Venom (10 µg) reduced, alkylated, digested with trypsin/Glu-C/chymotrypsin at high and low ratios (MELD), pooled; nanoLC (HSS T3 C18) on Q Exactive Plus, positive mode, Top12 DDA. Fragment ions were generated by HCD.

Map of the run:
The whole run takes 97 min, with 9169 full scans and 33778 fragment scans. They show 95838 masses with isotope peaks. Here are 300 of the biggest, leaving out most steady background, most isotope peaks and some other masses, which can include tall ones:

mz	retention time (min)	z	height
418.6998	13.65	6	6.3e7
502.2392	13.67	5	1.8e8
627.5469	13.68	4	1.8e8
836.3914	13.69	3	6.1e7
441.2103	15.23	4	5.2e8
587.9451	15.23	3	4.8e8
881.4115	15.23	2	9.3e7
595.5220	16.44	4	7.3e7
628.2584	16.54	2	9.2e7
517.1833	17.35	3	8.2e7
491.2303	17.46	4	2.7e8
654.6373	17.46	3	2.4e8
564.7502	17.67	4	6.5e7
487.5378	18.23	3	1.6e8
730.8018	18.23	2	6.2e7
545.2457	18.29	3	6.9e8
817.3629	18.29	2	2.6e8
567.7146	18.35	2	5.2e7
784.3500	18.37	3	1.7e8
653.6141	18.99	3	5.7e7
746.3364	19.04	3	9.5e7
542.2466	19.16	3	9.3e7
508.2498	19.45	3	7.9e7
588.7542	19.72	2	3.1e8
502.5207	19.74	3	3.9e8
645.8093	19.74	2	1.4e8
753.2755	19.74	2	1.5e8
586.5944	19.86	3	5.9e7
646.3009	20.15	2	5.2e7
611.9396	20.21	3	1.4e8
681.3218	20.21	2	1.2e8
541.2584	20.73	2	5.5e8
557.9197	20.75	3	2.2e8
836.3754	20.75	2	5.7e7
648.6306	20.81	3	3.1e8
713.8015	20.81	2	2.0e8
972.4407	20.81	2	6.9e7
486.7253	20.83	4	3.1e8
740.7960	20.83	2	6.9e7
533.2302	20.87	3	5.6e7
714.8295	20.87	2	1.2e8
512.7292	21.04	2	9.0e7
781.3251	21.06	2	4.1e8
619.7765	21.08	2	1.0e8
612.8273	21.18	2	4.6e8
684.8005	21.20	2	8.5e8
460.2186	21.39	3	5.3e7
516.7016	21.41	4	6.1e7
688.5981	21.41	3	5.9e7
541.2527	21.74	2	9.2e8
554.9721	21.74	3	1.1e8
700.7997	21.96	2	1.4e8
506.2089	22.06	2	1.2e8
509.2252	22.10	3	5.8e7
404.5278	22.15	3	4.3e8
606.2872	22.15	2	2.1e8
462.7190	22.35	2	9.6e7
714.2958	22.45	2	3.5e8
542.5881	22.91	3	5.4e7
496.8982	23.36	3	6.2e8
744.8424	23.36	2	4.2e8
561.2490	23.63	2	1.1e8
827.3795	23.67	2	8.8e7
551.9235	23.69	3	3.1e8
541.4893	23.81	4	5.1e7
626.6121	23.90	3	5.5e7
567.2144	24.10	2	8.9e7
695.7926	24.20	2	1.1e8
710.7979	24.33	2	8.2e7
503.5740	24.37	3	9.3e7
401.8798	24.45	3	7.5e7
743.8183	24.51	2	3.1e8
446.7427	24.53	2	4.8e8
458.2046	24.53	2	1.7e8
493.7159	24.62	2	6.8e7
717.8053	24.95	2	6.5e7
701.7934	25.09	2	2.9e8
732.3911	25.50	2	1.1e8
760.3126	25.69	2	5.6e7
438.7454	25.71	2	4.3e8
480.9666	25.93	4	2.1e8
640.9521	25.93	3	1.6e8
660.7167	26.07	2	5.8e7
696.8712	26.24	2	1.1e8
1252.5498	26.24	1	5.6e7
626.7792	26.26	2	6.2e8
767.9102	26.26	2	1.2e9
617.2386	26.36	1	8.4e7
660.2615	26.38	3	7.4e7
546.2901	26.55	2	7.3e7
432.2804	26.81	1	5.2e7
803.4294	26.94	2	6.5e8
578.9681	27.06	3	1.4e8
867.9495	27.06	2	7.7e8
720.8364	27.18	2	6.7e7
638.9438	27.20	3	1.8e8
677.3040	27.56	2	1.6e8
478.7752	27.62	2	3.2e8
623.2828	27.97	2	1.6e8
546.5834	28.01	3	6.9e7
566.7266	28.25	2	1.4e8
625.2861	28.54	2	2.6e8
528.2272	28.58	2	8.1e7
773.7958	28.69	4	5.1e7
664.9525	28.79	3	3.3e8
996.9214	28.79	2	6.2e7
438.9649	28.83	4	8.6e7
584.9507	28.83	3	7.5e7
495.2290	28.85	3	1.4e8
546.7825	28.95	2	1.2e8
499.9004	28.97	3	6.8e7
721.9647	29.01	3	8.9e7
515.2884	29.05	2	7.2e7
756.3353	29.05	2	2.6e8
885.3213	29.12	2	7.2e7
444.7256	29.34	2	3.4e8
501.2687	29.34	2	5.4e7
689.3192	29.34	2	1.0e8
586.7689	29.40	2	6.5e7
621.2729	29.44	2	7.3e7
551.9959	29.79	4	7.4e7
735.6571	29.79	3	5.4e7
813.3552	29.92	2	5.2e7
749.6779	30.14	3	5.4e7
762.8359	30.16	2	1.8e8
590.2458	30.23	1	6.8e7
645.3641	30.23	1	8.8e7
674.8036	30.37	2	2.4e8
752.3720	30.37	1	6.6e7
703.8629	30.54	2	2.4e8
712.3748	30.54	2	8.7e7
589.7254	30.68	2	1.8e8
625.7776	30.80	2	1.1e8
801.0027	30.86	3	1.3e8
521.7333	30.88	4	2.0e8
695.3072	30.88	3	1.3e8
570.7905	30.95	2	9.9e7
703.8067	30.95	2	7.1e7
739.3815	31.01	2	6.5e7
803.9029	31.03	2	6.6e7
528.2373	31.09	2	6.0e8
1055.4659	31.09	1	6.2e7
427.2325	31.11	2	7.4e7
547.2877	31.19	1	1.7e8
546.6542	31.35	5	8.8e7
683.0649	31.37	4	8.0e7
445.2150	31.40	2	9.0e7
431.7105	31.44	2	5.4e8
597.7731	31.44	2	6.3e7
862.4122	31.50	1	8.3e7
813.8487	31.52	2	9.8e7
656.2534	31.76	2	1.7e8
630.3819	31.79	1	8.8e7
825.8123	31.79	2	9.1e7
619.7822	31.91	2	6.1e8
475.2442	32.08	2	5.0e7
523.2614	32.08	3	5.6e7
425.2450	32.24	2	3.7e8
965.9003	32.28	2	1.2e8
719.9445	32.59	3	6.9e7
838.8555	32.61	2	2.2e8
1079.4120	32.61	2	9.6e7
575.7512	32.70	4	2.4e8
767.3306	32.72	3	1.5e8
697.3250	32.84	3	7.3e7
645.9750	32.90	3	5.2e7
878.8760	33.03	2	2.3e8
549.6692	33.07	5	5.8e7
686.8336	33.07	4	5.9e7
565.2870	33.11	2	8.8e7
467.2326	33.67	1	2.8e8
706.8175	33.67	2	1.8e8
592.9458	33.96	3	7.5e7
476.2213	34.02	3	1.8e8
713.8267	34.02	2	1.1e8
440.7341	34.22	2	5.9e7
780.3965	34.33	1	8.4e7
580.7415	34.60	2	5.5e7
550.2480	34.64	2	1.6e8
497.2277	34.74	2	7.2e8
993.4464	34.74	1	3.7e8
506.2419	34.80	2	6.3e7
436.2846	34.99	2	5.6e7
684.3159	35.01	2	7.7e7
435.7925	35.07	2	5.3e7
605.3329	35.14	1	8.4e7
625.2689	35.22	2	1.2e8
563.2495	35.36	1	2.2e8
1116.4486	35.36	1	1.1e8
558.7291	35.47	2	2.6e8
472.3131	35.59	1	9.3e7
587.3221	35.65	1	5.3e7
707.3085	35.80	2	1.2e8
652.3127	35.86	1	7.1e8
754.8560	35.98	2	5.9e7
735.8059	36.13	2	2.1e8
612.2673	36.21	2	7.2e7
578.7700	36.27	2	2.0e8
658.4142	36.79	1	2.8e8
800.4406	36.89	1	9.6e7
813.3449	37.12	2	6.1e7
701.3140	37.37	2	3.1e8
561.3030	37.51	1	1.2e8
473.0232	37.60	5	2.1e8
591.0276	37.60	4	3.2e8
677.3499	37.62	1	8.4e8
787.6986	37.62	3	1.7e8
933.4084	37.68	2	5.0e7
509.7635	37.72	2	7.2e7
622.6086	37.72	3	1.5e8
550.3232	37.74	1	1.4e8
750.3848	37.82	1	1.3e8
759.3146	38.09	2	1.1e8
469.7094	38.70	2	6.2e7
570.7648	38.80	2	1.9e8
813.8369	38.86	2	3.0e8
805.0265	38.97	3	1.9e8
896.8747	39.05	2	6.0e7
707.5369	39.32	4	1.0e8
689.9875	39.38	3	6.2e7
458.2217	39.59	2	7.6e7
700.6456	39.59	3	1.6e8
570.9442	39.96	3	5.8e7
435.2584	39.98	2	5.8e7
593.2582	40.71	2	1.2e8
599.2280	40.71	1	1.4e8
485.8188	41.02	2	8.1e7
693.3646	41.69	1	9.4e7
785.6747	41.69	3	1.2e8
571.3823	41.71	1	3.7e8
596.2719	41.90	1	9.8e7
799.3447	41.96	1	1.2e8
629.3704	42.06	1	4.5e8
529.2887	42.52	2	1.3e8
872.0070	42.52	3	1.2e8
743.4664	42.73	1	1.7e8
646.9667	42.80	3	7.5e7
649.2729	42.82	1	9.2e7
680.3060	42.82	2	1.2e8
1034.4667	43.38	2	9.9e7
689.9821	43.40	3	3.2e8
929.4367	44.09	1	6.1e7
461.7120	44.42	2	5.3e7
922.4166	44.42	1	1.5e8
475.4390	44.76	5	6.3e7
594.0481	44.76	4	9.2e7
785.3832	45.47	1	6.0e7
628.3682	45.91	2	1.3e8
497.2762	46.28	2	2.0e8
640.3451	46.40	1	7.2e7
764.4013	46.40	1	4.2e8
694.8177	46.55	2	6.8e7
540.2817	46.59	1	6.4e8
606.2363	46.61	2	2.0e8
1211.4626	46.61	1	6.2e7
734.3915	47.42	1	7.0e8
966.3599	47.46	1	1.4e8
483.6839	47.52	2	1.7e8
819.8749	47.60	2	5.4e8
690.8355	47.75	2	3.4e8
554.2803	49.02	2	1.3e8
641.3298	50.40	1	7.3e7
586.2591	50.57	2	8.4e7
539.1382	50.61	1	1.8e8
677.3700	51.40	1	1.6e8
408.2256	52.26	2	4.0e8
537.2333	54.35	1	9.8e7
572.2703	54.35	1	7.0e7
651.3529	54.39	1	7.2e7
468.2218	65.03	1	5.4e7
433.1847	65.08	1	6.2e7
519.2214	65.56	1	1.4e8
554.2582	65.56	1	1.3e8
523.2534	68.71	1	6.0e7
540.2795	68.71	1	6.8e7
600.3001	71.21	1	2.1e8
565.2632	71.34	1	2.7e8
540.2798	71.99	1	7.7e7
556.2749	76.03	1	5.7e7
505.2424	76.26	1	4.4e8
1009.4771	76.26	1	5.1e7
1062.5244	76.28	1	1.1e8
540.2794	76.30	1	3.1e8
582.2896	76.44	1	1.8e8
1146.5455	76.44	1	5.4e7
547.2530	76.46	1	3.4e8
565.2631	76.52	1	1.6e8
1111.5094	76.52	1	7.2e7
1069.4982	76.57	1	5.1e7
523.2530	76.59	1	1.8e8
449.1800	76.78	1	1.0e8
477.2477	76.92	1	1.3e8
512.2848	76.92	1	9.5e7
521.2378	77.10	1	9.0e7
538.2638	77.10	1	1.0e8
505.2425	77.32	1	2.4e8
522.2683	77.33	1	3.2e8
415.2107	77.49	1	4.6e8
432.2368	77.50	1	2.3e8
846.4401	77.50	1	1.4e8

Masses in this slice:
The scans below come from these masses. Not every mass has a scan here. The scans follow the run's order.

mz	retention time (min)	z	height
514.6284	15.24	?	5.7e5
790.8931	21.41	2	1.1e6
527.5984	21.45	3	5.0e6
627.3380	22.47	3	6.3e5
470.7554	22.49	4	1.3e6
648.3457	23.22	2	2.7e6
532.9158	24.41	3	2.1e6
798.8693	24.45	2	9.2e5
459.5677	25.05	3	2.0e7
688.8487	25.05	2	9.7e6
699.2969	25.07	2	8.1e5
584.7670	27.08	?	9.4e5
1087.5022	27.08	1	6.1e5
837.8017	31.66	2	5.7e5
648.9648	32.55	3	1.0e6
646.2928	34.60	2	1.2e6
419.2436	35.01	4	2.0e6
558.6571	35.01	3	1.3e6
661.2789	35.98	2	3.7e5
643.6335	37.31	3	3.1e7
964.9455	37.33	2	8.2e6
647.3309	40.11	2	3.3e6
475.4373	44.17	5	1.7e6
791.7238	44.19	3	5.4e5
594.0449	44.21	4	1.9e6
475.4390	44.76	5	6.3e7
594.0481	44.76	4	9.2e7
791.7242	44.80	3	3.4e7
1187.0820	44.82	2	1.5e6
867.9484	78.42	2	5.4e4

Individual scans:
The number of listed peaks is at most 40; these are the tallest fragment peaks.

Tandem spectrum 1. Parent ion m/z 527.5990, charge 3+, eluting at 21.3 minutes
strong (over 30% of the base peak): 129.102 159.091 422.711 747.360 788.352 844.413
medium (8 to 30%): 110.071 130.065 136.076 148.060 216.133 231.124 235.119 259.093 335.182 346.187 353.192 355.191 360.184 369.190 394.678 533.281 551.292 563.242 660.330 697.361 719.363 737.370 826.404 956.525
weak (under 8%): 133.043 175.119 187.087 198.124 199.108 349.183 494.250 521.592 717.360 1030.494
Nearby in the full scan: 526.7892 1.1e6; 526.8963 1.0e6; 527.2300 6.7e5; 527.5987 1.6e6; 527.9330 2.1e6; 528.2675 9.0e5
Possible identities:
1) SKHPTWPSNRIEE	99%
Fragment matches:
- y7, 844.413
- y7++, 422.711
- immonium W, 159.091
- y6, 747.360
- b6++, 369.190
- y5, 660.330
- b6, 737.370
- b2, 216.133
- b3-H2O, 335.182
- y1, 148.060
- y7-H2O, 826.404
- b5, 551.292
- int HP, 235.119
- b6-H2O++, 360.184
- b6-H2O, 719.363
- b3, 353.192
- b5-H2O, 533.281
- immonium H, 110.071
- int PSNRIE, 697.361
- y2-H2O, 259.093
- prec-H2O+++, 521.592
- b12++, 717.360
- b2-NH3, 199.108
- y8, 1030.494
- b2-H2O, 198.124

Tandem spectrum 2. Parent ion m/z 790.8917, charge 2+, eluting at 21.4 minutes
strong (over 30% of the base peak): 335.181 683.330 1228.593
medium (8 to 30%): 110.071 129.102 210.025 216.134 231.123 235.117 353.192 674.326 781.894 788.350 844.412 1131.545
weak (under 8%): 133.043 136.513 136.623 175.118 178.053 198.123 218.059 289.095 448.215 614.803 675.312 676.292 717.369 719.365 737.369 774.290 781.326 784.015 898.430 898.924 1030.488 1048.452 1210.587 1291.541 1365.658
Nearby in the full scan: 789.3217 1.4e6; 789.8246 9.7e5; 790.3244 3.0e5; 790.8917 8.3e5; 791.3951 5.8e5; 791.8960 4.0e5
The same neutral mass as scan 1, at another charge and at about the same time. Shared peaks include scan 1's b2, b3, b6, b12++, y7 and y8.
Possible identities:
1) SKHPTWPSNRIEE	99%
Fragment matches:
- y10, 1228.593
- b3-H2O, 335.181
- y11++, 683.330
- b3, 353.192
- y7, 844.412
- y11-H2O++, 674.326
- immonium H, 110.071
- b2, 216.134
- int HP, 235.117
- y9, 1131.545
- prec-H2O++, 781.894
- b6, 737.369
- b2-H2O, 198.123
- y10++, 614.803
- y8, 1030.488
- y10-H2O, 1210.587
- y11, 1365.658
- b12++, 717.369
- b6-H2O, 719.365

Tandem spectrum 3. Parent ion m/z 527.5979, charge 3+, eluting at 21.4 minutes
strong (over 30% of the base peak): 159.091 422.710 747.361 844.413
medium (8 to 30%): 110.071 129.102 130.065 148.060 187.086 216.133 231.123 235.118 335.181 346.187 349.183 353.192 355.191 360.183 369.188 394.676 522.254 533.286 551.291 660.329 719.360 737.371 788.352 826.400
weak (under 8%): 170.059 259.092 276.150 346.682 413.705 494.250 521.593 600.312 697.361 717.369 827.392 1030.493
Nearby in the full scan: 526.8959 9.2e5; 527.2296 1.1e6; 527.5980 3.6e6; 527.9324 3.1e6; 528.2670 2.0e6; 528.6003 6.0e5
Same neutral mass as scan 2, in a different charge state and at about the same time. Shared peaks include scan 2's b2, b3, b6, b12++, y7 and y8.
Possible identities:
1) SKHPTWPSNRIEE	99%
Fragment matches:
- y7, 844.413
- y7++, 422.710
- immonium W, 159.091
- y6, 747.361
- b6++, 369.188
- y5, 660.329
- b2, 216.133
- b6, 737.371
- b3-H2O, 335.181
- int HP, 235.118
- y7-H2O, 826.400
- b6-H2O, 719.360
- b5, 551.291
- y1, 148.060
- b3, 353.192
- b6-H2O++, 360.183
- immonium H, 110.071
- b5-H2O, 533.286
- y7-NH3, 827.392
- y2-H2O, 259.092
- prec-H2O+++, 521.593
- int PSNRIE, 697.361
- y7-H2O++, 413.705
- b12++, 717.369
- y8, 1030.493
- b5++, 276.150

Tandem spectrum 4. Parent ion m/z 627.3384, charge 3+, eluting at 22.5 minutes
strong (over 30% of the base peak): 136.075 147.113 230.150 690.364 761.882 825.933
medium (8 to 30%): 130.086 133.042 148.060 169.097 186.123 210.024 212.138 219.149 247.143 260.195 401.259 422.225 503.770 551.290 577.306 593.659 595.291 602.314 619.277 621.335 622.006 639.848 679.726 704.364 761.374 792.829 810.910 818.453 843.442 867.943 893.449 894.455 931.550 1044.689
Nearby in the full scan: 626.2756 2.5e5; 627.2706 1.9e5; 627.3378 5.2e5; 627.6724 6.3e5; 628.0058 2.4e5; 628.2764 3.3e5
Possible identities:
1) TKKDEPSYIKDSEVLK	99%
Fragment matches:
- y14++, 825.933
- immonium Y, 136.075
- y13++, 761.882
- b2, 230.150
- y1, 147.113
- y6, 690.364
- y15+++, 593.659
- y7, 818.453
- b14++, 810.910
- y12++, 704.364
- b2-H2O, 212.138
- b5, 602.314
- b13++, 761.374
- y11++, 639.848
- prec-H2O+++, 621.335
- y8, 931.550
- y1-NH3, 130.086
- y2, 260.195

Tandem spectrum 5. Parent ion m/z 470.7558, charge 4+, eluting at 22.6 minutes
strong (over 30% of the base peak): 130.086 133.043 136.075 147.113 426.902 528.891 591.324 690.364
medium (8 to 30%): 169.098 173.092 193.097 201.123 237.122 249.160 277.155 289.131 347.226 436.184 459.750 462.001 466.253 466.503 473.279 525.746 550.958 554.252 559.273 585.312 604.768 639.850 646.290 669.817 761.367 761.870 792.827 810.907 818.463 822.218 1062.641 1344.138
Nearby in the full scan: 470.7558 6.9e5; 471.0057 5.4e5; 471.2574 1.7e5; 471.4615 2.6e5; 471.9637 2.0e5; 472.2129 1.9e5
Same neutral mass as scan 4, at another charge and at about the same time. The peaks in common include scan 4's b13++, b14++, y1, y6, y7 and y11++.
Possible identities:
1) TKKDEPSYIKDSEVLK	99%
Fragment matches:
- immonium Y, 136.075
- y1, 147.113
- y6, 690.364
- y10++, 591.324
- y11+++, 426.902
- y1-NH3, 130.086
- y7, 818.463
- y11++, 639.850
- prec-NH3++++, 466.503
- y14+++, 550.958
- b13++ isotope, 761.870
- int YI, 277.155
- b13++, 761.367
- int YI-CO, 249.160
- prec-H2O++++, 466.253
- b14++, 810.907

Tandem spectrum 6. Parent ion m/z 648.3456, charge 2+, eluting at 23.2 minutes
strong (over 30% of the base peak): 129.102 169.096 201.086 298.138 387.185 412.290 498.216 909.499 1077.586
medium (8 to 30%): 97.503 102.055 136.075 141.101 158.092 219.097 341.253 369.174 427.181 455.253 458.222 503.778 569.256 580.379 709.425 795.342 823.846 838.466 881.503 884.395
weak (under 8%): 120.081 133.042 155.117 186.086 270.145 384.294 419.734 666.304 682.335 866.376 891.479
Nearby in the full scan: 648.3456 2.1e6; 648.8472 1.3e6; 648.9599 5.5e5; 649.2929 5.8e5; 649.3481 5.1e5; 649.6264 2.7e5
Possible identities:
1) KVLAPAEEAPAEA	99%
Fragment matches:
- b9, 909.499
- y4, 387.185
- y2-H2O, 201.086
- int PAE, 298.138
- b4, 412.290
- int AP, 169.096
- b11, 1077.586
- int PAEEA, 498.216
- immonium E, 102.055
- b8, 838.466
- b9++, 455.253
- y2, 219.097
- int AP-CO, 141.101
- y4-H2O, 369.174
- y9, 884.395
- b7, 709.425
- y6-H2O, 569.256
- b3, 341.253
- b6, 580.379
- y5, 458.222
- int PAEE, 427.181
- b10++, 503.778
- a9, 881.503
- b8++, 419.734
- a4, 384.294

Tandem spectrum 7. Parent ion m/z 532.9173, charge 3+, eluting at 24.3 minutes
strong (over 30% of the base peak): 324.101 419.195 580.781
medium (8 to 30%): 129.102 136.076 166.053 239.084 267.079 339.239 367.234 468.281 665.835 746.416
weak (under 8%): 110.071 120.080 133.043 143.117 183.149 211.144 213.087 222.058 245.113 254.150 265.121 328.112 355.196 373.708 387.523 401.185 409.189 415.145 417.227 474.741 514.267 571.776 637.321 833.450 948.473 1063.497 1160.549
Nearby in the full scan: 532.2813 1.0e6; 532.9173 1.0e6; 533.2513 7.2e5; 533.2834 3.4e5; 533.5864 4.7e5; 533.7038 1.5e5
Possible identities:
1) CYGLPDDSPTKTSGR	99%
Fragment matches:
- y11++, 580.781
- b3, 324.101
- a2, 239.084
- immonium Y, 136.076
- y13++, 665.835
- b2, 267.079
- y7, 746.416
- y9++, 474.741
- y11-H2O++, 571.776
- y8, 833.450
- int PDD, 328.112
- y7++, 373.708
- int LP, 211.144
- y8++, 417.227
- int PDDS, 415.145
- y9, 948.473
- int LP-CO, 183.149
- y12++, 637.321
- y10, 1063.497
- int PD, 213.087
- y11, 1160.549

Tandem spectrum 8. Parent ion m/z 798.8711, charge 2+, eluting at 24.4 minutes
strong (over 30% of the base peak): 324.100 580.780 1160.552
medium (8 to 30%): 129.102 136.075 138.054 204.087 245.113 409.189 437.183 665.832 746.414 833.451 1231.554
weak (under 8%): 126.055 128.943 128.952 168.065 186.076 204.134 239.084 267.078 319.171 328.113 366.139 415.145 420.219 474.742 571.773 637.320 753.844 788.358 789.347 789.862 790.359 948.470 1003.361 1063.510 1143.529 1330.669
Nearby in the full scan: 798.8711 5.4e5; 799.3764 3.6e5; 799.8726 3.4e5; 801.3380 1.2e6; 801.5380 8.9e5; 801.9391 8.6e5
The same neutral mass as scan 7, at another charge and at about the same time. Shared peaks include that scan's y8, y9, y9++, y10, y11, y11++, y12++ and y13++.
Possible identities:
1) CYGLPDDSPTKTSGR	99%
Fragment matches:
- y11, 1160.552
- y11++, 580.780
- b3, 324.100
- a4, 409.189
- y8, 833.451
- y7, 746.414
- y13++, 665.832
- immonium Y, 136.075
- b4, 437.183
- a2, 239.084
- prec-NH3++, 790.359
- b2, 267.078
- y11-H2O++, 571.773
- y9++, 474.742
- y9, 948.470
- y12++, 637.320
- y4, 420.219
- prec-H2O++, 789.862
- int PDDS, 415.145
- y11-NH3, 1143.529
- y10, 1063.510
- y3, 319.171
- y13, 1330.669
- int PDD, 328.113

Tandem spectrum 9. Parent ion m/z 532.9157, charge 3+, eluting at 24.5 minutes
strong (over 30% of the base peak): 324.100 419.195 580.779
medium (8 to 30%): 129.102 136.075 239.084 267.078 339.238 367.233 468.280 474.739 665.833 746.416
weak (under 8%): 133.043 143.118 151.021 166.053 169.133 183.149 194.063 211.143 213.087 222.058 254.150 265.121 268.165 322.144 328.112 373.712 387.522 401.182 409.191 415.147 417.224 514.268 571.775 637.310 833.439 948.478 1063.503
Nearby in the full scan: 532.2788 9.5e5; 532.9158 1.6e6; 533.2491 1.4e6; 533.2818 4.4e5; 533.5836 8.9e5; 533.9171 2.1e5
The same neutral mass as scan 8, in a different charge state and at about the same time. Recurring here: scan 8's b3, y7, y8, y9, y9++, y10, y11++ and y13++.
Possible identities:
1) CYGLPDDSPTKTSGR	99%
Fragment matches:
- y11++, 580.779
- b3, 324.100
- a2, 239.084
- y13++, 665.833
- immonium Y, 136.075
- y7, 746.416
- b2, 267.078
- y9++, 474.739
- int PDD, 328.112
- int LP, 211.143
- y11-H2O++, 571.775
- y8, 833.439
- y8++, 417.224
- int GLP, 268.165
- y9, 948.478
- y10, 1063.503
- int PDDS, 415.147
- int PD, 213.087
- int LP-CO, 183.149
- y7++, 373.712

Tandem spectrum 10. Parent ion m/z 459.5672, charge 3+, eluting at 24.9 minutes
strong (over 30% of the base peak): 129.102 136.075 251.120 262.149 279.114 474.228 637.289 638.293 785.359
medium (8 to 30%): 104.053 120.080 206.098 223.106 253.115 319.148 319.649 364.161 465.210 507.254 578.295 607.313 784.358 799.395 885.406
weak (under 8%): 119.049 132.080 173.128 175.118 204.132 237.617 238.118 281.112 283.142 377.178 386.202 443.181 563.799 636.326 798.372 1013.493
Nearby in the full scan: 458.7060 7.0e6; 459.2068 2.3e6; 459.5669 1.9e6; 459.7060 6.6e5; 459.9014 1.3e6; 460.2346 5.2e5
Possible identities:
1) YSLKSGYITCGKG	99%
Fragment matches:
- immonium Y, 136.075
- y5, 465.210
- y12++, 607.313
- y9, 885.406
- y10++, 507.254
- y4, 364.161
- a2, 223.106
- b7, 799.395
- y6, 578.295
- y2, 204.132
- y8, 798.372
- y11++, 563.799
- y10, 1013.493
- b6, 636.326

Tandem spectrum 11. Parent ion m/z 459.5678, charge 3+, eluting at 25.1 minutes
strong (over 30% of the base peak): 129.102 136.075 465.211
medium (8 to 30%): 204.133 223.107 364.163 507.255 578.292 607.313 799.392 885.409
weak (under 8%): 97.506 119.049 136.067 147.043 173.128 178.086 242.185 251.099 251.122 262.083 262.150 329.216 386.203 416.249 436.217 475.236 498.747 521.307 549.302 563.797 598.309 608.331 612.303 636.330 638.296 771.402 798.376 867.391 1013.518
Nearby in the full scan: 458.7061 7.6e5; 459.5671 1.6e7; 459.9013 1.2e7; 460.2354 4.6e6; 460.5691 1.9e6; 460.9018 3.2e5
Same precursor as scan 10 and at about the same time. Shared peaks include that scan's y4, y5, y6, y8, y9, y10++, y11++ and y12++.
Possible identities:
1) YSLKSGYITCGKG	99%
Fragment matches:
- immonium Y, 136.075
- y5, 465.211
- y9, 885.409
- y12++, 607.313
- y10++, 507.255
- a2, 223.107
- y4, 364.163
- y6, 578.292
- b7, 799.392
- y2, 204.133
- y11++, 563.797
- y8, 798.376
- b2, 251.099
- b9, 1013.518
- y12-H2O++, 598.309
- b6, 636.330
- int KSGY, 436.217
- int LK, 242.185
- int TCG, 262.083
- b9-NH3++, 498.747
- a7, 771.402
- y9-H2O, 867.391
- int SLKS, 416.249
- int SLK, 329.216

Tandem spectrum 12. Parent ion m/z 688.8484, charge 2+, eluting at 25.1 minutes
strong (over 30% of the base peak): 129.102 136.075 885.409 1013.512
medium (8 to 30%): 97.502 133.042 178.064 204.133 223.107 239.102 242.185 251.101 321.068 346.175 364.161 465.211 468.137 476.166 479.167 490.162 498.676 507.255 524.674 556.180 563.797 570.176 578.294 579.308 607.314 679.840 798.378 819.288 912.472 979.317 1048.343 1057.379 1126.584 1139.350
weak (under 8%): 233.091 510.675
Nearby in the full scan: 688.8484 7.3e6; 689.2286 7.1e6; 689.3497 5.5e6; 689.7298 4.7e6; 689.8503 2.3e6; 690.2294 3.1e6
The same neutral mass as scan 11, at another charge and at about the same time. The peaks in common include scan 11's y4, y5, y6, y8, y9, y10++, y11++ and y12++.
Possible identities:
1) YSLKSGYITCGKG	99%
Fragment matches:
- y9, 885.409
- immonium Y, 136.075
- y5, 465.211
- prec-H2O++, 679.840
- y12++, 607.314
- y11++, 563.797
- y10++, 507.255
- y8, 798.378
- int LK, 242.185
- b2, 251.101
- y4, 364.161
- b3-H2O, 346.175
- y2, 204.133
- a2, 223.107
- b5, 579.308
- y11, 1126.584
- y6, 578.294
- b8, 912.472
- b2-H2O, 233.091

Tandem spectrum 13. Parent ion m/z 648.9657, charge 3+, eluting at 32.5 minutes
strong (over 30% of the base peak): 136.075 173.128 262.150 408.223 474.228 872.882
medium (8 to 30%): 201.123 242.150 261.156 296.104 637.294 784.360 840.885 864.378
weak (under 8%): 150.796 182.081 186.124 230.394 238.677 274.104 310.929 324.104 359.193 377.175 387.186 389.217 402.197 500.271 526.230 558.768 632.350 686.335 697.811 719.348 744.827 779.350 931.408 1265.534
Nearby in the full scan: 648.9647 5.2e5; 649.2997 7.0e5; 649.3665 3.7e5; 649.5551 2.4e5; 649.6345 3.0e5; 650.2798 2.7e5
Possible identities:
1) SLSTYKNGYM(+15.99)FYPDSR	99%
Fragment matches:
- a2, 173.128
- y2, 262.150
- y4, 474.228
- y14++, 872.882
- immonium Y, 136.075
- b2, 201.123
- y6, 784.360
- y14-CH4SO++, 840.885
- y5, 637.294
- y14-NH3++, 864.378
- y7, 931.408
- y10, 1265.534
- y3, 377.175

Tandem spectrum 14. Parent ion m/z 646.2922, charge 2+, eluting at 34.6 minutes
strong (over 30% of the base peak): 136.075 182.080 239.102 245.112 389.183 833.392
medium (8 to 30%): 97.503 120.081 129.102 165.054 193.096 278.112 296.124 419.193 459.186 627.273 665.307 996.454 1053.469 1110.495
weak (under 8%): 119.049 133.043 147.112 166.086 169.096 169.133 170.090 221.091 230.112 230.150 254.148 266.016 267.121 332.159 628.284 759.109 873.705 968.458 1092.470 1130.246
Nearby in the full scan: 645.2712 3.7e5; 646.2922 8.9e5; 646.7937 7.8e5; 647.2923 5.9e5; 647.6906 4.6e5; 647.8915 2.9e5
Possible identities:
1) KTQFGCPAYGGY	99%
Fragment matches:
- immonium Y, 136.075
- y1, 182.080
- b8, 833.392
- y2, 239.102
- int PAYG, 389.183
- b9, 996.454
- y6, 627.273
- y3, 296.124
- immonium F, 120.081
- y4, 459.186
- b11, 1110.495
- b6, 665.307
- b10, 1053.469
- y3-H2O, 278.112
- y2-H2O, 221.091
- int PAY, 332.159
- a9, 968.458
- int TQ, 230.112
- int PA, 169.096
- b2, 230.150

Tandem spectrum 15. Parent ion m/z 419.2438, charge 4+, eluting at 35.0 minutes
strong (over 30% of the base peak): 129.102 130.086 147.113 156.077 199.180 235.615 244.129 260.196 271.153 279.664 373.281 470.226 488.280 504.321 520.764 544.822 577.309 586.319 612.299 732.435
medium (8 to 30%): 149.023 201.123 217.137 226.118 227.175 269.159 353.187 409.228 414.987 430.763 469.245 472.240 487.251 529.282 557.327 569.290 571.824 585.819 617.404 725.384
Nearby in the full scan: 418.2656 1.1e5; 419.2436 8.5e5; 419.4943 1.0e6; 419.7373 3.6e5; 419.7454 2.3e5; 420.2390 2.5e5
Possible identities:
1) KKDDVLDKDIMLIK	99%
Fragment matches:
- b2++, 129.102
- y1, 147.113
- int LI-CO, 199.180
- y9++, 544.822
- y3, 373.281
- y2, 260.196
- y4, 504.321
- y8++, 488.280
- b4-NH3++, 235.615
- y1-NH3, 130.086
- b10-NH3++, 577.309
- b4++, 244.129
- y6, 732.435
- b9-NH3++, 520.764
- b4-NH3, 470.226
- b5, 586.319
- b10++, 585.819
- b4, 487.251
- prec-NH3++++, 414.987
- int LDKD, 472.240
- b9++, 529.282
- y5, 617.404
- int LI, 227.175
- y7++, 430.763
- b5-NH3, 569.290
- b9+++, 353.187

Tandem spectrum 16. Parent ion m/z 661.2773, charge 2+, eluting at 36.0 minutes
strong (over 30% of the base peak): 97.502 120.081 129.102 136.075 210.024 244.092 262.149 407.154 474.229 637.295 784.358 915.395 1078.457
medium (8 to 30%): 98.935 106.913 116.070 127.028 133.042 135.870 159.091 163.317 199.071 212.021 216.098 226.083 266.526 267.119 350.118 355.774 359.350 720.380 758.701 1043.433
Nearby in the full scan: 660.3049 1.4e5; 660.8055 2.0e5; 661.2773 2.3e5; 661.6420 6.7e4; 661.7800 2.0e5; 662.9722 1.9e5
Possible identities:
1) NEYMFYPDSR	98%
Fragment matches:
- immonium Y, 136.075
- b2, 244.092
- b3, 407.154
- y7, 915.395
- y2, 262.149
- y5, 637.295
- y6, 784.358
- immonium F, 120.081
- y8, 1078.457
- y4, 474.229
- a2, 216.098
- b2-H2O, 226.083

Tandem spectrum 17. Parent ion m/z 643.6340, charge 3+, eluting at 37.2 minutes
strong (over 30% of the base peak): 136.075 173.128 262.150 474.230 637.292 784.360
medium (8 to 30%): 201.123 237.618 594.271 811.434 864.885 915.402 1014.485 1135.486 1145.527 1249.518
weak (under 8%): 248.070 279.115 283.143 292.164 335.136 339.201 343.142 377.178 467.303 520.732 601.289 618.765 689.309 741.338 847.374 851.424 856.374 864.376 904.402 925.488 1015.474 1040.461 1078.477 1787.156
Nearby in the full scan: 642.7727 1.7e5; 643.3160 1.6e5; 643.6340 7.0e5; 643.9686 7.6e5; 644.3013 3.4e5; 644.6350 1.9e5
Against scan 13, the neutral mass is about 16.00 Da lighter. Recurring here: scan 13's b2, y2, y3, y4, y5 and y6. Shifted by that mass, divided by the ion's charge: scan 13's y7 to 915.402, y10 to 1249.518, y14++ to 864.885.
Possible identities:
1) SLSTYKNGYMFYPDSR	99%
Fragment matches:
- y2, 262.150
- a2, 173.128
- y4, 474.230
- immonium Y, 136.075
- y6, 784.360
- y5, 637.292
- y14++, 864.885
- b2, 201.123
- y7, 915.402
- b9, 1014.485
- y4++, 237.618
- y10, 1249.518
- b10, 1145.527
- y9, 1135.486
- y11++, 689.309
- b8, 851.424
- int YK, 292.164
- y14-NH3++, 856.374
- y3, 377.178
- int MF, 279.115
- int NGY, 335.136

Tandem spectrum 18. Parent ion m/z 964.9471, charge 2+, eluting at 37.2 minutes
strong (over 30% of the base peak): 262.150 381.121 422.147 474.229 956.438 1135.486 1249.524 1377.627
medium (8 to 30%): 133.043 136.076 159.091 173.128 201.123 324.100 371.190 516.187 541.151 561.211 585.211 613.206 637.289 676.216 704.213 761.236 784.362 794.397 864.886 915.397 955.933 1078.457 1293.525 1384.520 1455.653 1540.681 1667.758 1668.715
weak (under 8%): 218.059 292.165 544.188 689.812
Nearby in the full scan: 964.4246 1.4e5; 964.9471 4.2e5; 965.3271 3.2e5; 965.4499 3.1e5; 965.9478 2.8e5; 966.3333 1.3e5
Same neutral mass as scan 17, at another charge and at about the same time. The peaks in common include that scan's y2, y4, y5, y6, y7, y9, y10 and y14++.
Possible identities:
1) SLSTYKNGYMFYPDSR	99%
Fragment matches:
- y2, 262.150
- y10, 1249.524
- y4, 474.229
- y11, 1377.627
- y9, 1135.486
- prec-NH3++, 956.438
- y5, 637.289
- b4-H2O, 371.190
- y7, 915.397
- a2, 173.128
- prec-H2O++, 955.933
- immonium Y, 136.076
- b12, 1455.653
- y14++, 864.886
- b2, 201.123
- y12, 1540.681
- y8, 1078.457
- y6, 784.362
- b7, 794.397
- int YK, 292.165

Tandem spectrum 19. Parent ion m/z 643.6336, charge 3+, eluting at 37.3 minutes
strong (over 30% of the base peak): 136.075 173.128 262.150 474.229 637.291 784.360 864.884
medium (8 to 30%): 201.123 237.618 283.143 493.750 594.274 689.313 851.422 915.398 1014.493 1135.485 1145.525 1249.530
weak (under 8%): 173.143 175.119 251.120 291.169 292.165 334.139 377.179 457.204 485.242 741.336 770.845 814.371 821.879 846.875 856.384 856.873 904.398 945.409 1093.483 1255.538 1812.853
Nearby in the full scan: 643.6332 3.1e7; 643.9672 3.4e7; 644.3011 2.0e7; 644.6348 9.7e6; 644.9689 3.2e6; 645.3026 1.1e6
The same neutral mass as scan 18, at another charge and at about the same time. The peaks in common include that scan's y2, y4, y5, y6, y7, y9, y10 and y14++.
Possible identities:
1) SLSTYKNGYMFYPDSR	99%
Fragment matches:
- a2, 173.128
- y4, 474.229
- y2, 262.150
- y5, 637.291
- immonium Y, 136.075
- y6, 784.360
- y14++, 864.884
- y7, 915.398
- b2, 201.123
- y10, 1249.530
- b9, 1014.493
- y4++, 237.618
- b10, 1145.525
- y9, 1135.485
- y11++, 689.313
- b8, 851.422
- int YK, 292.165
- y12++, 770.845
- y4-NH3, 457.204
- y3, 377.179
- y1, 175.119

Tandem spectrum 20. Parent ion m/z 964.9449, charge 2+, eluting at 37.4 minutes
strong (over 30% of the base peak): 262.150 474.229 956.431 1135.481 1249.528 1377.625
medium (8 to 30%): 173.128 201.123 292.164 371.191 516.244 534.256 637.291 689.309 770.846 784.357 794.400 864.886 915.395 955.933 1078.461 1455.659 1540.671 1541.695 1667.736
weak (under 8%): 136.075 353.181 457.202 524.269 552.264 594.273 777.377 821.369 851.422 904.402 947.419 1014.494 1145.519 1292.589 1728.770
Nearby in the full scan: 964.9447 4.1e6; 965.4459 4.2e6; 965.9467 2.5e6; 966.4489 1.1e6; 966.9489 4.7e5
The same neutral mass as scan 19, in a different charge state and at about the same time. The peaks in common include scan 19's y5, y6, y7, y9, y10, y11++, y12++ and y14++.
Possible identities:
1) SLSTYKNGYMFYPDSR	99%
Fragment matches:
- y2, 262.150
- y10, 1249.528
- y4, 474.229
- y9, 1135.481
- y11, 1377.625
- prec-NH3++, 956.431
- y7, 915.395
- y5, 637.291
- y14++, 864.886
- b14, 1667.736
- b4-H2O, 371.191
- prec-H2O++, 955.933
- y6, 784.357
- y11++, 689.309
- a2, 173.128
- b12, 1455.659
- b5-H2O, 534.256
- int YK, 292.164
- b7, 794.400
- b2, 201.123
- y12, 1540.671
- y8, 1078.461
- y12++, 770.846
- y13++, 821.369
- b9, 1014.494
- a5, 524.269
- b11, 1292.589
- y4-NH3, 457.202
- immonium Y, 136.075
- y14, 1728.770
- b7-NH3, 777.377
- b5, 552.264
- b10, 1145.519
- b8, 851.422

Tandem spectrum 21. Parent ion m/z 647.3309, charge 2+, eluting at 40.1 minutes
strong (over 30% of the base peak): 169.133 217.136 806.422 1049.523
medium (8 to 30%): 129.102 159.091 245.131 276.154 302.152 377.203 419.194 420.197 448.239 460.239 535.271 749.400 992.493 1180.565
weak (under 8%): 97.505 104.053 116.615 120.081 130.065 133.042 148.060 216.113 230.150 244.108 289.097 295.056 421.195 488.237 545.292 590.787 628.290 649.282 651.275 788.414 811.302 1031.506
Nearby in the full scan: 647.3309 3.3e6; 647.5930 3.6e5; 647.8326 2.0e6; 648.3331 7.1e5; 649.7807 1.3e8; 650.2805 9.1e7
Possible identities:
1) IMGWGTISATKE	99%
Fragment matches:
- a2, 217.136
- y10, 1049.523
- y8, 806.422
- b2, 245.131
- y11, 1180.565
- y5, 535.271
- immonium W, 159.091
- b3, 302.152
- y2, 276.154
- y9, 992.493
- y7, 749.400
- y4, 448.239
- y3, 377.203
- int GW-CO, 216.113
- int GW, 244.108
- int TK, 230.150
- y10-H2O, 1031.506
- y8-H2O, 788.414
- immonium M, 104.053
- y1, 148.060
- b6-H2O, 628.290
- y11++, 590.787

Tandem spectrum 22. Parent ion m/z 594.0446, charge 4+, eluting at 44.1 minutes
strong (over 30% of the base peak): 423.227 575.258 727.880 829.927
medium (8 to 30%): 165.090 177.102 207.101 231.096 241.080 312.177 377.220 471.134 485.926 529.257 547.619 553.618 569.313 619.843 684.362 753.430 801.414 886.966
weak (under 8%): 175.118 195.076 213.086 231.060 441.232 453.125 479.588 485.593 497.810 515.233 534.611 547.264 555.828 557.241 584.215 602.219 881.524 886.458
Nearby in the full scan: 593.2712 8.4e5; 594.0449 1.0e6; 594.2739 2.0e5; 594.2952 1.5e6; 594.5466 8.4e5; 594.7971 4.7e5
Possible identities:
1) EEDDLLGFSEEDLKAIKEHR	99%
Fragment matches:
- y12++, 727.880
- y14++, 829.927
- b4-H2O, 471.134
- y14+++, 553.618
- y10++, 619.843
- y13++, 801.414
- y6++, 377.220
- a2, 231.096
- y2, 312.177
- b2-H2O, 241.080
- y4, 569.313
- y6, 753.430
- y11++, 684.362
- b5-H2O, 584.215
- b5, 602.219
- y7, 881.524
- y1, 175.118
- y12+++, 485.593
- y15++, 886.458
- y13+++, 534.611
- y8++, 497.810
- int DD, 231.060

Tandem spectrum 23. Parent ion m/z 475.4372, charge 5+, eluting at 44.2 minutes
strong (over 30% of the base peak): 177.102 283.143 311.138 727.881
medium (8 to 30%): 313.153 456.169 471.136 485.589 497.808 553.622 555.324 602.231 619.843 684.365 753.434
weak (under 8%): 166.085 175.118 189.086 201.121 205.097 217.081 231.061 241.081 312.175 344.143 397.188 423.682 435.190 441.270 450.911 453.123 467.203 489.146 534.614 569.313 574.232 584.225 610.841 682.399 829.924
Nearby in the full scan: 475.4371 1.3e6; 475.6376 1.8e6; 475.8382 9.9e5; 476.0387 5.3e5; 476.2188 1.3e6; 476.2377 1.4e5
The same neutral mass as scan 22, in a different charge state and at about the same time. Recurring here: that scan's y8++, y10++, y11++, y12++, y12+++, y13+++, y14++ and y14+++.
Possible identities:
1) EEDDLLGFSEEDLKAIKEHR	99%
Fragment matches:
- y12++, 727.881
- int GF-CO, 177.102
- y12+++, 485.589
- y10++, 619.843
- b4-H2O, 471.136
- b5, 602.231
- y11++, 684.365
- y14+++, 553.622
- y8++, 497.808
- y6, 753.434
- y9++, 555.324
- y4, 569.313
- int GF, 205.097
- y2, 312.175
- y5, 682.399
- int SE, 217.081
- y10-H2O++, 610.841
- y13+++, 534.614
- y7++, 441.270
- int SE-CO, 189.086
- b4, 489.146
- a5, 574.232
- b2-H2O, 241.081
- y1, 175.118
- int DDL, 344.143
- y14++, 829.924
- int DD, 231.061
- b5-H2O, 584.225

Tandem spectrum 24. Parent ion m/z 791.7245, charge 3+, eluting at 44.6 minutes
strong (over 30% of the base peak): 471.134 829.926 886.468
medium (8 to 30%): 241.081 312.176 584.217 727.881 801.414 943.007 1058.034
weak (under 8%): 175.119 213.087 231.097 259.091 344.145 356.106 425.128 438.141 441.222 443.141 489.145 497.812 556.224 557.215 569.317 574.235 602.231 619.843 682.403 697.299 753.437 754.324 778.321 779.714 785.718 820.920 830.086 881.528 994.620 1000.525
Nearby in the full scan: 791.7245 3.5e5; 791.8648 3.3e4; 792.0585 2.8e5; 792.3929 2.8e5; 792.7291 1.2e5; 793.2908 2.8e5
Same neutral mass as scan 23, in a different charge state and at about the same time. Shared peaks include scan 23's y2, y4, y5, y6, y8++, y10++, y12++ and y14++.
Possible identities:
1) EEDDLLGFSEEDLKAIKEHR	99%
Fragment matches:
- y14++, 829.926
- y15++, 886.468
- b4-H2O, 471.134
- y12++, 727.881
- y13++, 801.414
- y18++, 1058.034
- b5-H2O, 584.217
- b2-H2O, 241.081
- y2, 312.176
- y16++, 943.007
- a2, 231.097
- y17++, 1000.525
- y6, 753.437
- a5, 574.235
- b5, 602.231
- y4, 569.317
- b3-H2O, 356.106
- b4, 489.145
- b2, 259.091
- y1, 175.119
- y14-H2O++, 820.920
- y5, 682.403
- y7, 881.528
- y8++, 497.812
- b6-H2O, 697.299
- prec-H2O+++, 785.718
- int DDL, 344.145
- y8, 994.620
- y10++, 619.843
- y3, 441.222
- b7-H2O, 754.324

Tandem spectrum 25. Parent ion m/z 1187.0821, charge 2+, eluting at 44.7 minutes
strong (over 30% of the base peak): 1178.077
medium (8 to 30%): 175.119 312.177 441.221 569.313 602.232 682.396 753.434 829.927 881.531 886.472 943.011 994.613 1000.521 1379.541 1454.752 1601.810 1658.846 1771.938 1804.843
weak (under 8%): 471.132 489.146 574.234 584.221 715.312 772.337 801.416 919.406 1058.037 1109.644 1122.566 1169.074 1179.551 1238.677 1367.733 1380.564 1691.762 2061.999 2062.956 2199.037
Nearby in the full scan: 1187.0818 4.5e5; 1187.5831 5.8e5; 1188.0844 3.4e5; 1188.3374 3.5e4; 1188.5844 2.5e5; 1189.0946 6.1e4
The same neutral mass as scan 23, in a different charge state. Shared peaks include scan 23's b4, b5, y1, y2, y4, y5, y6 and y14++.
Possible identities:
1) EEDDLLGFSEEDLKAIKEHR	99%
Fragment matches:
- prec-H2O++, 1178.077
- y14, 1658.846
- y8, 994.613
- y2, 312.177
- y16++, 943.011
- y12, 1454.752
- y4, 569.313
- y6, 753.434
- y14++, 829.927
- y17++, 1000.521
- y1, 175.119
- y3, 441.221
- b5, 602.232
- y15, 1771.938
- y15++, 886.472
- y5, 682.396
- y13, 1601.810
- y7, 881.531
- b16, 1804.843
- b12, 1379.541
- y18++, 1058.037
- y9, 1109.644
- y10, 1238.677
- y11, 1367.733
- b4-H2O, 471.132
- b5-H2O, 584.221
- b8, 919.406
- b18, 2061.999
- b19, 2199.037
- a5, 574.234
- b7, 772.337
- y19++, 1122.566
- b4, 489.146
- b6, 715.312
- y13++, 801.416
- b15, 1691.762

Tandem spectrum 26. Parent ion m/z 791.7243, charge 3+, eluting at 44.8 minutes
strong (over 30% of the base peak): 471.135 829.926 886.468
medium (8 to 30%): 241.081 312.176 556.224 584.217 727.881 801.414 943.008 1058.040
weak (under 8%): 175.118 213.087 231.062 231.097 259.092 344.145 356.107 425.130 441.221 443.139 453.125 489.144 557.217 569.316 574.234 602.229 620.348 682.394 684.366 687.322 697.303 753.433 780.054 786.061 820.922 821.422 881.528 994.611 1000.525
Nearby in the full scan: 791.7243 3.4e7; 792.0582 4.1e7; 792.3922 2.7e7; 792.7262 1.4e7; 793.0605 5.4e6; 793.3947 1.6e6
Same precursor as scan 24 and at about the same time. Recurring here: that scan's y8, y12++, y13++, y14++, y15++, y16++, y17++ and y18++.
Possible identities:
1) EEDDLLGFSEEDLKAIKEHR	99%
Fragment matches:
- y14++, 829.926
- y15++, 886.468
- b4-H2O, 471.135
- y12++, 727.881
- y13++, 801.414
- b5-H2O, 584.217
- y18++, 1058.040
- b2-H2O, 241.081
- y2, 312.176
- y16++, 943.008
- b5, 602.229
- y6, 753.433
- b4, 489.144
- b3-H2O, 356.107
- y17++, 1000.525
- a2, 231.097
- y4, 569.316
- a5, 574.234
- y7, 881.528
- y14-H2O++ isotope, 821.422
- b2, 259.092
- y1, 175.118
- y5, 682.394
- y14-H2O++, 820.922
- y8, 994.611
- int DDL, 344.145
- y11++, 684.366
- y3, 441.221
- b6-H2O, 697.303
- int DD, 231.062

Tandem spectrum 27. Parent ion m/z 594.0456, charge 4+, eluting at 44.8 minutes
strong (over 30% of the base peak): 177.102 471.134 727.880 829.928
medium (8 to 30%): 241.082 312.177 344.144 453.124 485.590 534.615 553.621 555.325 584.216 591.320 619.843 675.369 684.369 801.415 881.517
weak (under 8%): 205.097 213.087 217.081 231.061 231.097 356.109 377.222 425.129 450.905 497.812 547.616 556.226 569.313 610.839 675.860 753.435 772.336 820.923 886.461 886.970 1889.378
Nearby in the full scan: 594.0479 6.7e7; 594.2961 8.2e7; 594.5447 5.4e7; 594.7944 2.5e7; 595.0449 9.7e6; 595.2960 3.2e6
Same neutral mass as scan 24, in a different charge state and at about the same time. Recurring here: that scan's y6, y7, y8++, y10++, y12++, y13++, y14++ and y15++.
Possible identities:
1) EEDDLLGFSEEDLKAIKEHR	99%
Fragment matches:
- y12++, 727.880
- y14++, 829.928
- b4-H2O, 471.134
- int GF-CO, 177.102
- y11++, 684.369
- y13++, 801.415
- y10++, 619.843
- b2-H2O, 241.082
- y2, 312.177
- y14+++, 553.621
- y9++, 555.325
- y15+++, 591.320
- y13+++, 534.615
- b5-H2O, 584.216
- int DDL, 344.144
- y11-H2O++, 675.369
- y12+++, 485.590
- y7, 881.517
- y15++ isotope, 886.970
- y8++, 497.812
- y6, 753.435
- y15++, 886.461
- b3-H2O, 356.109
- int DD, 231.061
- int GF, 205.097
- y4, 569.313
- b7, 772.336
- y10-H2O++, 610.839
- int SE, 217.081
- y14-H2O++, 820.923
- y6++, 377.222
- y11-NH3++, 675.860
- a2, 231.097

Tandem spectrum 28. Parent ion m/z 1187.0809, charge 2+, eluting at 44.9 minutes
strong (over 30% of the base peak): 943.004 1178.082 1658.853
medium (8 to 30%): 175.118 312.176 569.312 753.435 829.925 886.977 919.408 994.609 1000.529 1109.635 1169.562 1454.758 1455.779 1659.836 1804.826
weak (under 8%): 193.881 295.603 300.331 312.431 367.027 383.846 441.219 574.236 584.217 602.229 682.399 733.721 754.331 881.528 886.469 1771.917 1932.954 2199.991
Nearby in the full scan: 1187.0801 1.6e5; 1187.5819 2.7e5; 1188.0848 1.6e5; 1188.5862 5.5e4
Same neutral mass as scan 22, in a different charge state. Shared peaks include that scan's b5, y1, y2, y4, y6, y7, y14++ and y15++.
Possible identities:
1) EEDDLLGFSEEDLKAIKEHR	99%
Fragment matches:
- prec-H2O++, 1178.082
- y14, 1658.853
- y16++, 943.004
- y8, 994.609
- y4, 569.312
- y2, 312.176
- y14++, 829.925
- y12, 1454.758
- y1, 175.118
- y6, 753.435
- y17++, 1000.529
- b8, 919.408
- b16, 1804.826
- y15++ isotope, 886.977
- y9, 1109.635
- y7, 881.528
- b17, 1932.954
- y15, 1771.917
- y15++, 886.469
- b5, 602.229
- y3, 441.219
- b7-H2O, 754.331
- y5, 682.399
- b5-H2O, 584.217
- a5, 574.236

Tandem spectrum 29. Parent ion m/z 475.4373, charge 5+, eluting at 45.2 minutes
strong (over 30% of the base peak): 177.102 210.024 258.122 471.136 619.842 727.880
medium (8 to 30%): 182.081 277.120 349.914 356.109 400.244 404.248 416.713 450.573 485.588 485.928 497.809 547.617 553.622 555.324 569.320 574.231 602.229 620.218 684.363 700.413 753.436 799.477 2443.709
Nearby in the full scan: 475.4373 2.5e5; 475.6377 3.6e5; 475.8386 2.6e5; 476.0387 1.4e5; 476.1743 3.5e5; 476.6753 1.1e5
Same neutral mass as scan 25, in a different charge state and at about the same time. Shared peaks include scan 25's b5, y4 and y6.
Possible identities:
1) EEDDLLGFSEEDLKAIKEHR	90%
Fragment matches:
- y12++, 727.880
- y10++, 619.842
- b4-H2O, 471.136
- b5, 602.229
- y11++, 684.363
- y14+++, 553.622
- b3-H2O, 356.109
- y6, 753.436
- a5, 574.231
- y12+++, 485.588
- y9++, 555.324
- y8++, 497.809
- y4, 569.320

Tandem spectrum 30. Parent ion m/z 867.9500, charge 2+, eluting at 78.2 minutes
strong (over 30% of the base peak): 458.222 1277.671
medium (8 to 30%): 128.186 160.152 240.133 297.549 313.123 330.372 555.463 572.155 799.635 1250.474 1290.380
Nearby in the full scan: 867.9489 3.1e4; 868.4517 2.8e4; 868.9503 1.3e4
Possible identities:
1) QISEPLAAADIPAYYI	25%
2) something else	75%
Fragment matches:
- b13, 1277.671
- b4, 458.222

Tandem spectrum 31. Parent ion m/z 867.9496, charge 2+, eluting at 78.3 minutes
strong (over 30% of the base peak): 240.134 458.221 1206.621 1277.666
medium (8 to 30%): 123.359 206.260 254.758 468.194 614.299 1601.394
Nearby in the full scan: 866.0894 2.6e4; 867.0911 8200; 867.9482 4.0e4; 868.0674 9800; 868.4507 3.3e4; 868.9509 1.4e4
Possible identities:
1) QISEPLAAADIPAYYI	30%
2) something else	70%
Fragment matches:
- b13, 1277.666
- b4, 458.221
- b12, 1206.621

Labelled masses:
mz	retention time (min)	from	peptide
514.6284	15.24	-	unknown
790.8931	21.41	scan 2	SKHPTWPSNRIEE
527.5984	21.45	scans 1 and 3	SKHPTWPSNRIEE
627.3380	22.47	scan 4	TKKDEPSYIKDSEVLK
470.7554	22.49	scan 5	TKKDEPSYIKDSEVLK
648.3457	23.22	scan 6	KVLAPAEEAPAEA
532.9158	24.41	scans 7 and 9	CYGLPDDSPTKTSGR
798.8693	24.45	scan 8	CYGLPDDSPTKTSGR
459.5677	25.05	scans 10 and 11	YSLKSGYITCGKG
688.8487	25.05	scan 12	YSLKSGYITCGKG
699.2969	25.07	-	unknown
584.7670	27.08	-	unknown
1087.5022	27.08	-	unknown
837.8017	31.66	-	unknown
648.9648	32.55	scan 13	SLSTYKNGYM(+15.99)FYPDSR
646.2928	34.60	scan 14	KTQFGCPAYGGY
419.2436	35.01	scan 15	KKDDVLDKDIMLIK
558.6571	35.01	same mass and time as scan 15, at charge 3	KKDDVLDKDIMLIK
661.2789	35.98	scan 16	NEYMFYPDSR
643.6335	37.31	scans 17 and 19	SLSTYKNGYMFYPDSR
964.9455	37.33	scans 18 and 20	SLSTYKNGYMFYPDSR
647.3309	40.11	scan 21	IMGWGTISATKE
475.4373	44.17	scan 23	EEDDLLGFSEEDLKAIKEHR
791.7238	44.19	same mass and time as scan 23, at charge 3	EEDDLLGFSEEDLKAIKEHR
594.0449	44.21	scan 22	EEDDLLGFSEEDLKAIKEHR
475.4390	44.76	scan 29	EEDDLLGFSEEDLKAIKEHR
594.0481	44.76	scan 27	EEDDLLGFSEEDLKAIKEHR
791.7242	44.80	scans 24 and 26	EEDDLLGFSEEDLKAIKEHR
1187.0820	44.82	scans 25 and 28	EEDDLLGFSEEDLKAIKEHR
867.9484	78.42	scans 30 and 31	QISEPLAAADIPAYYI (only a guess)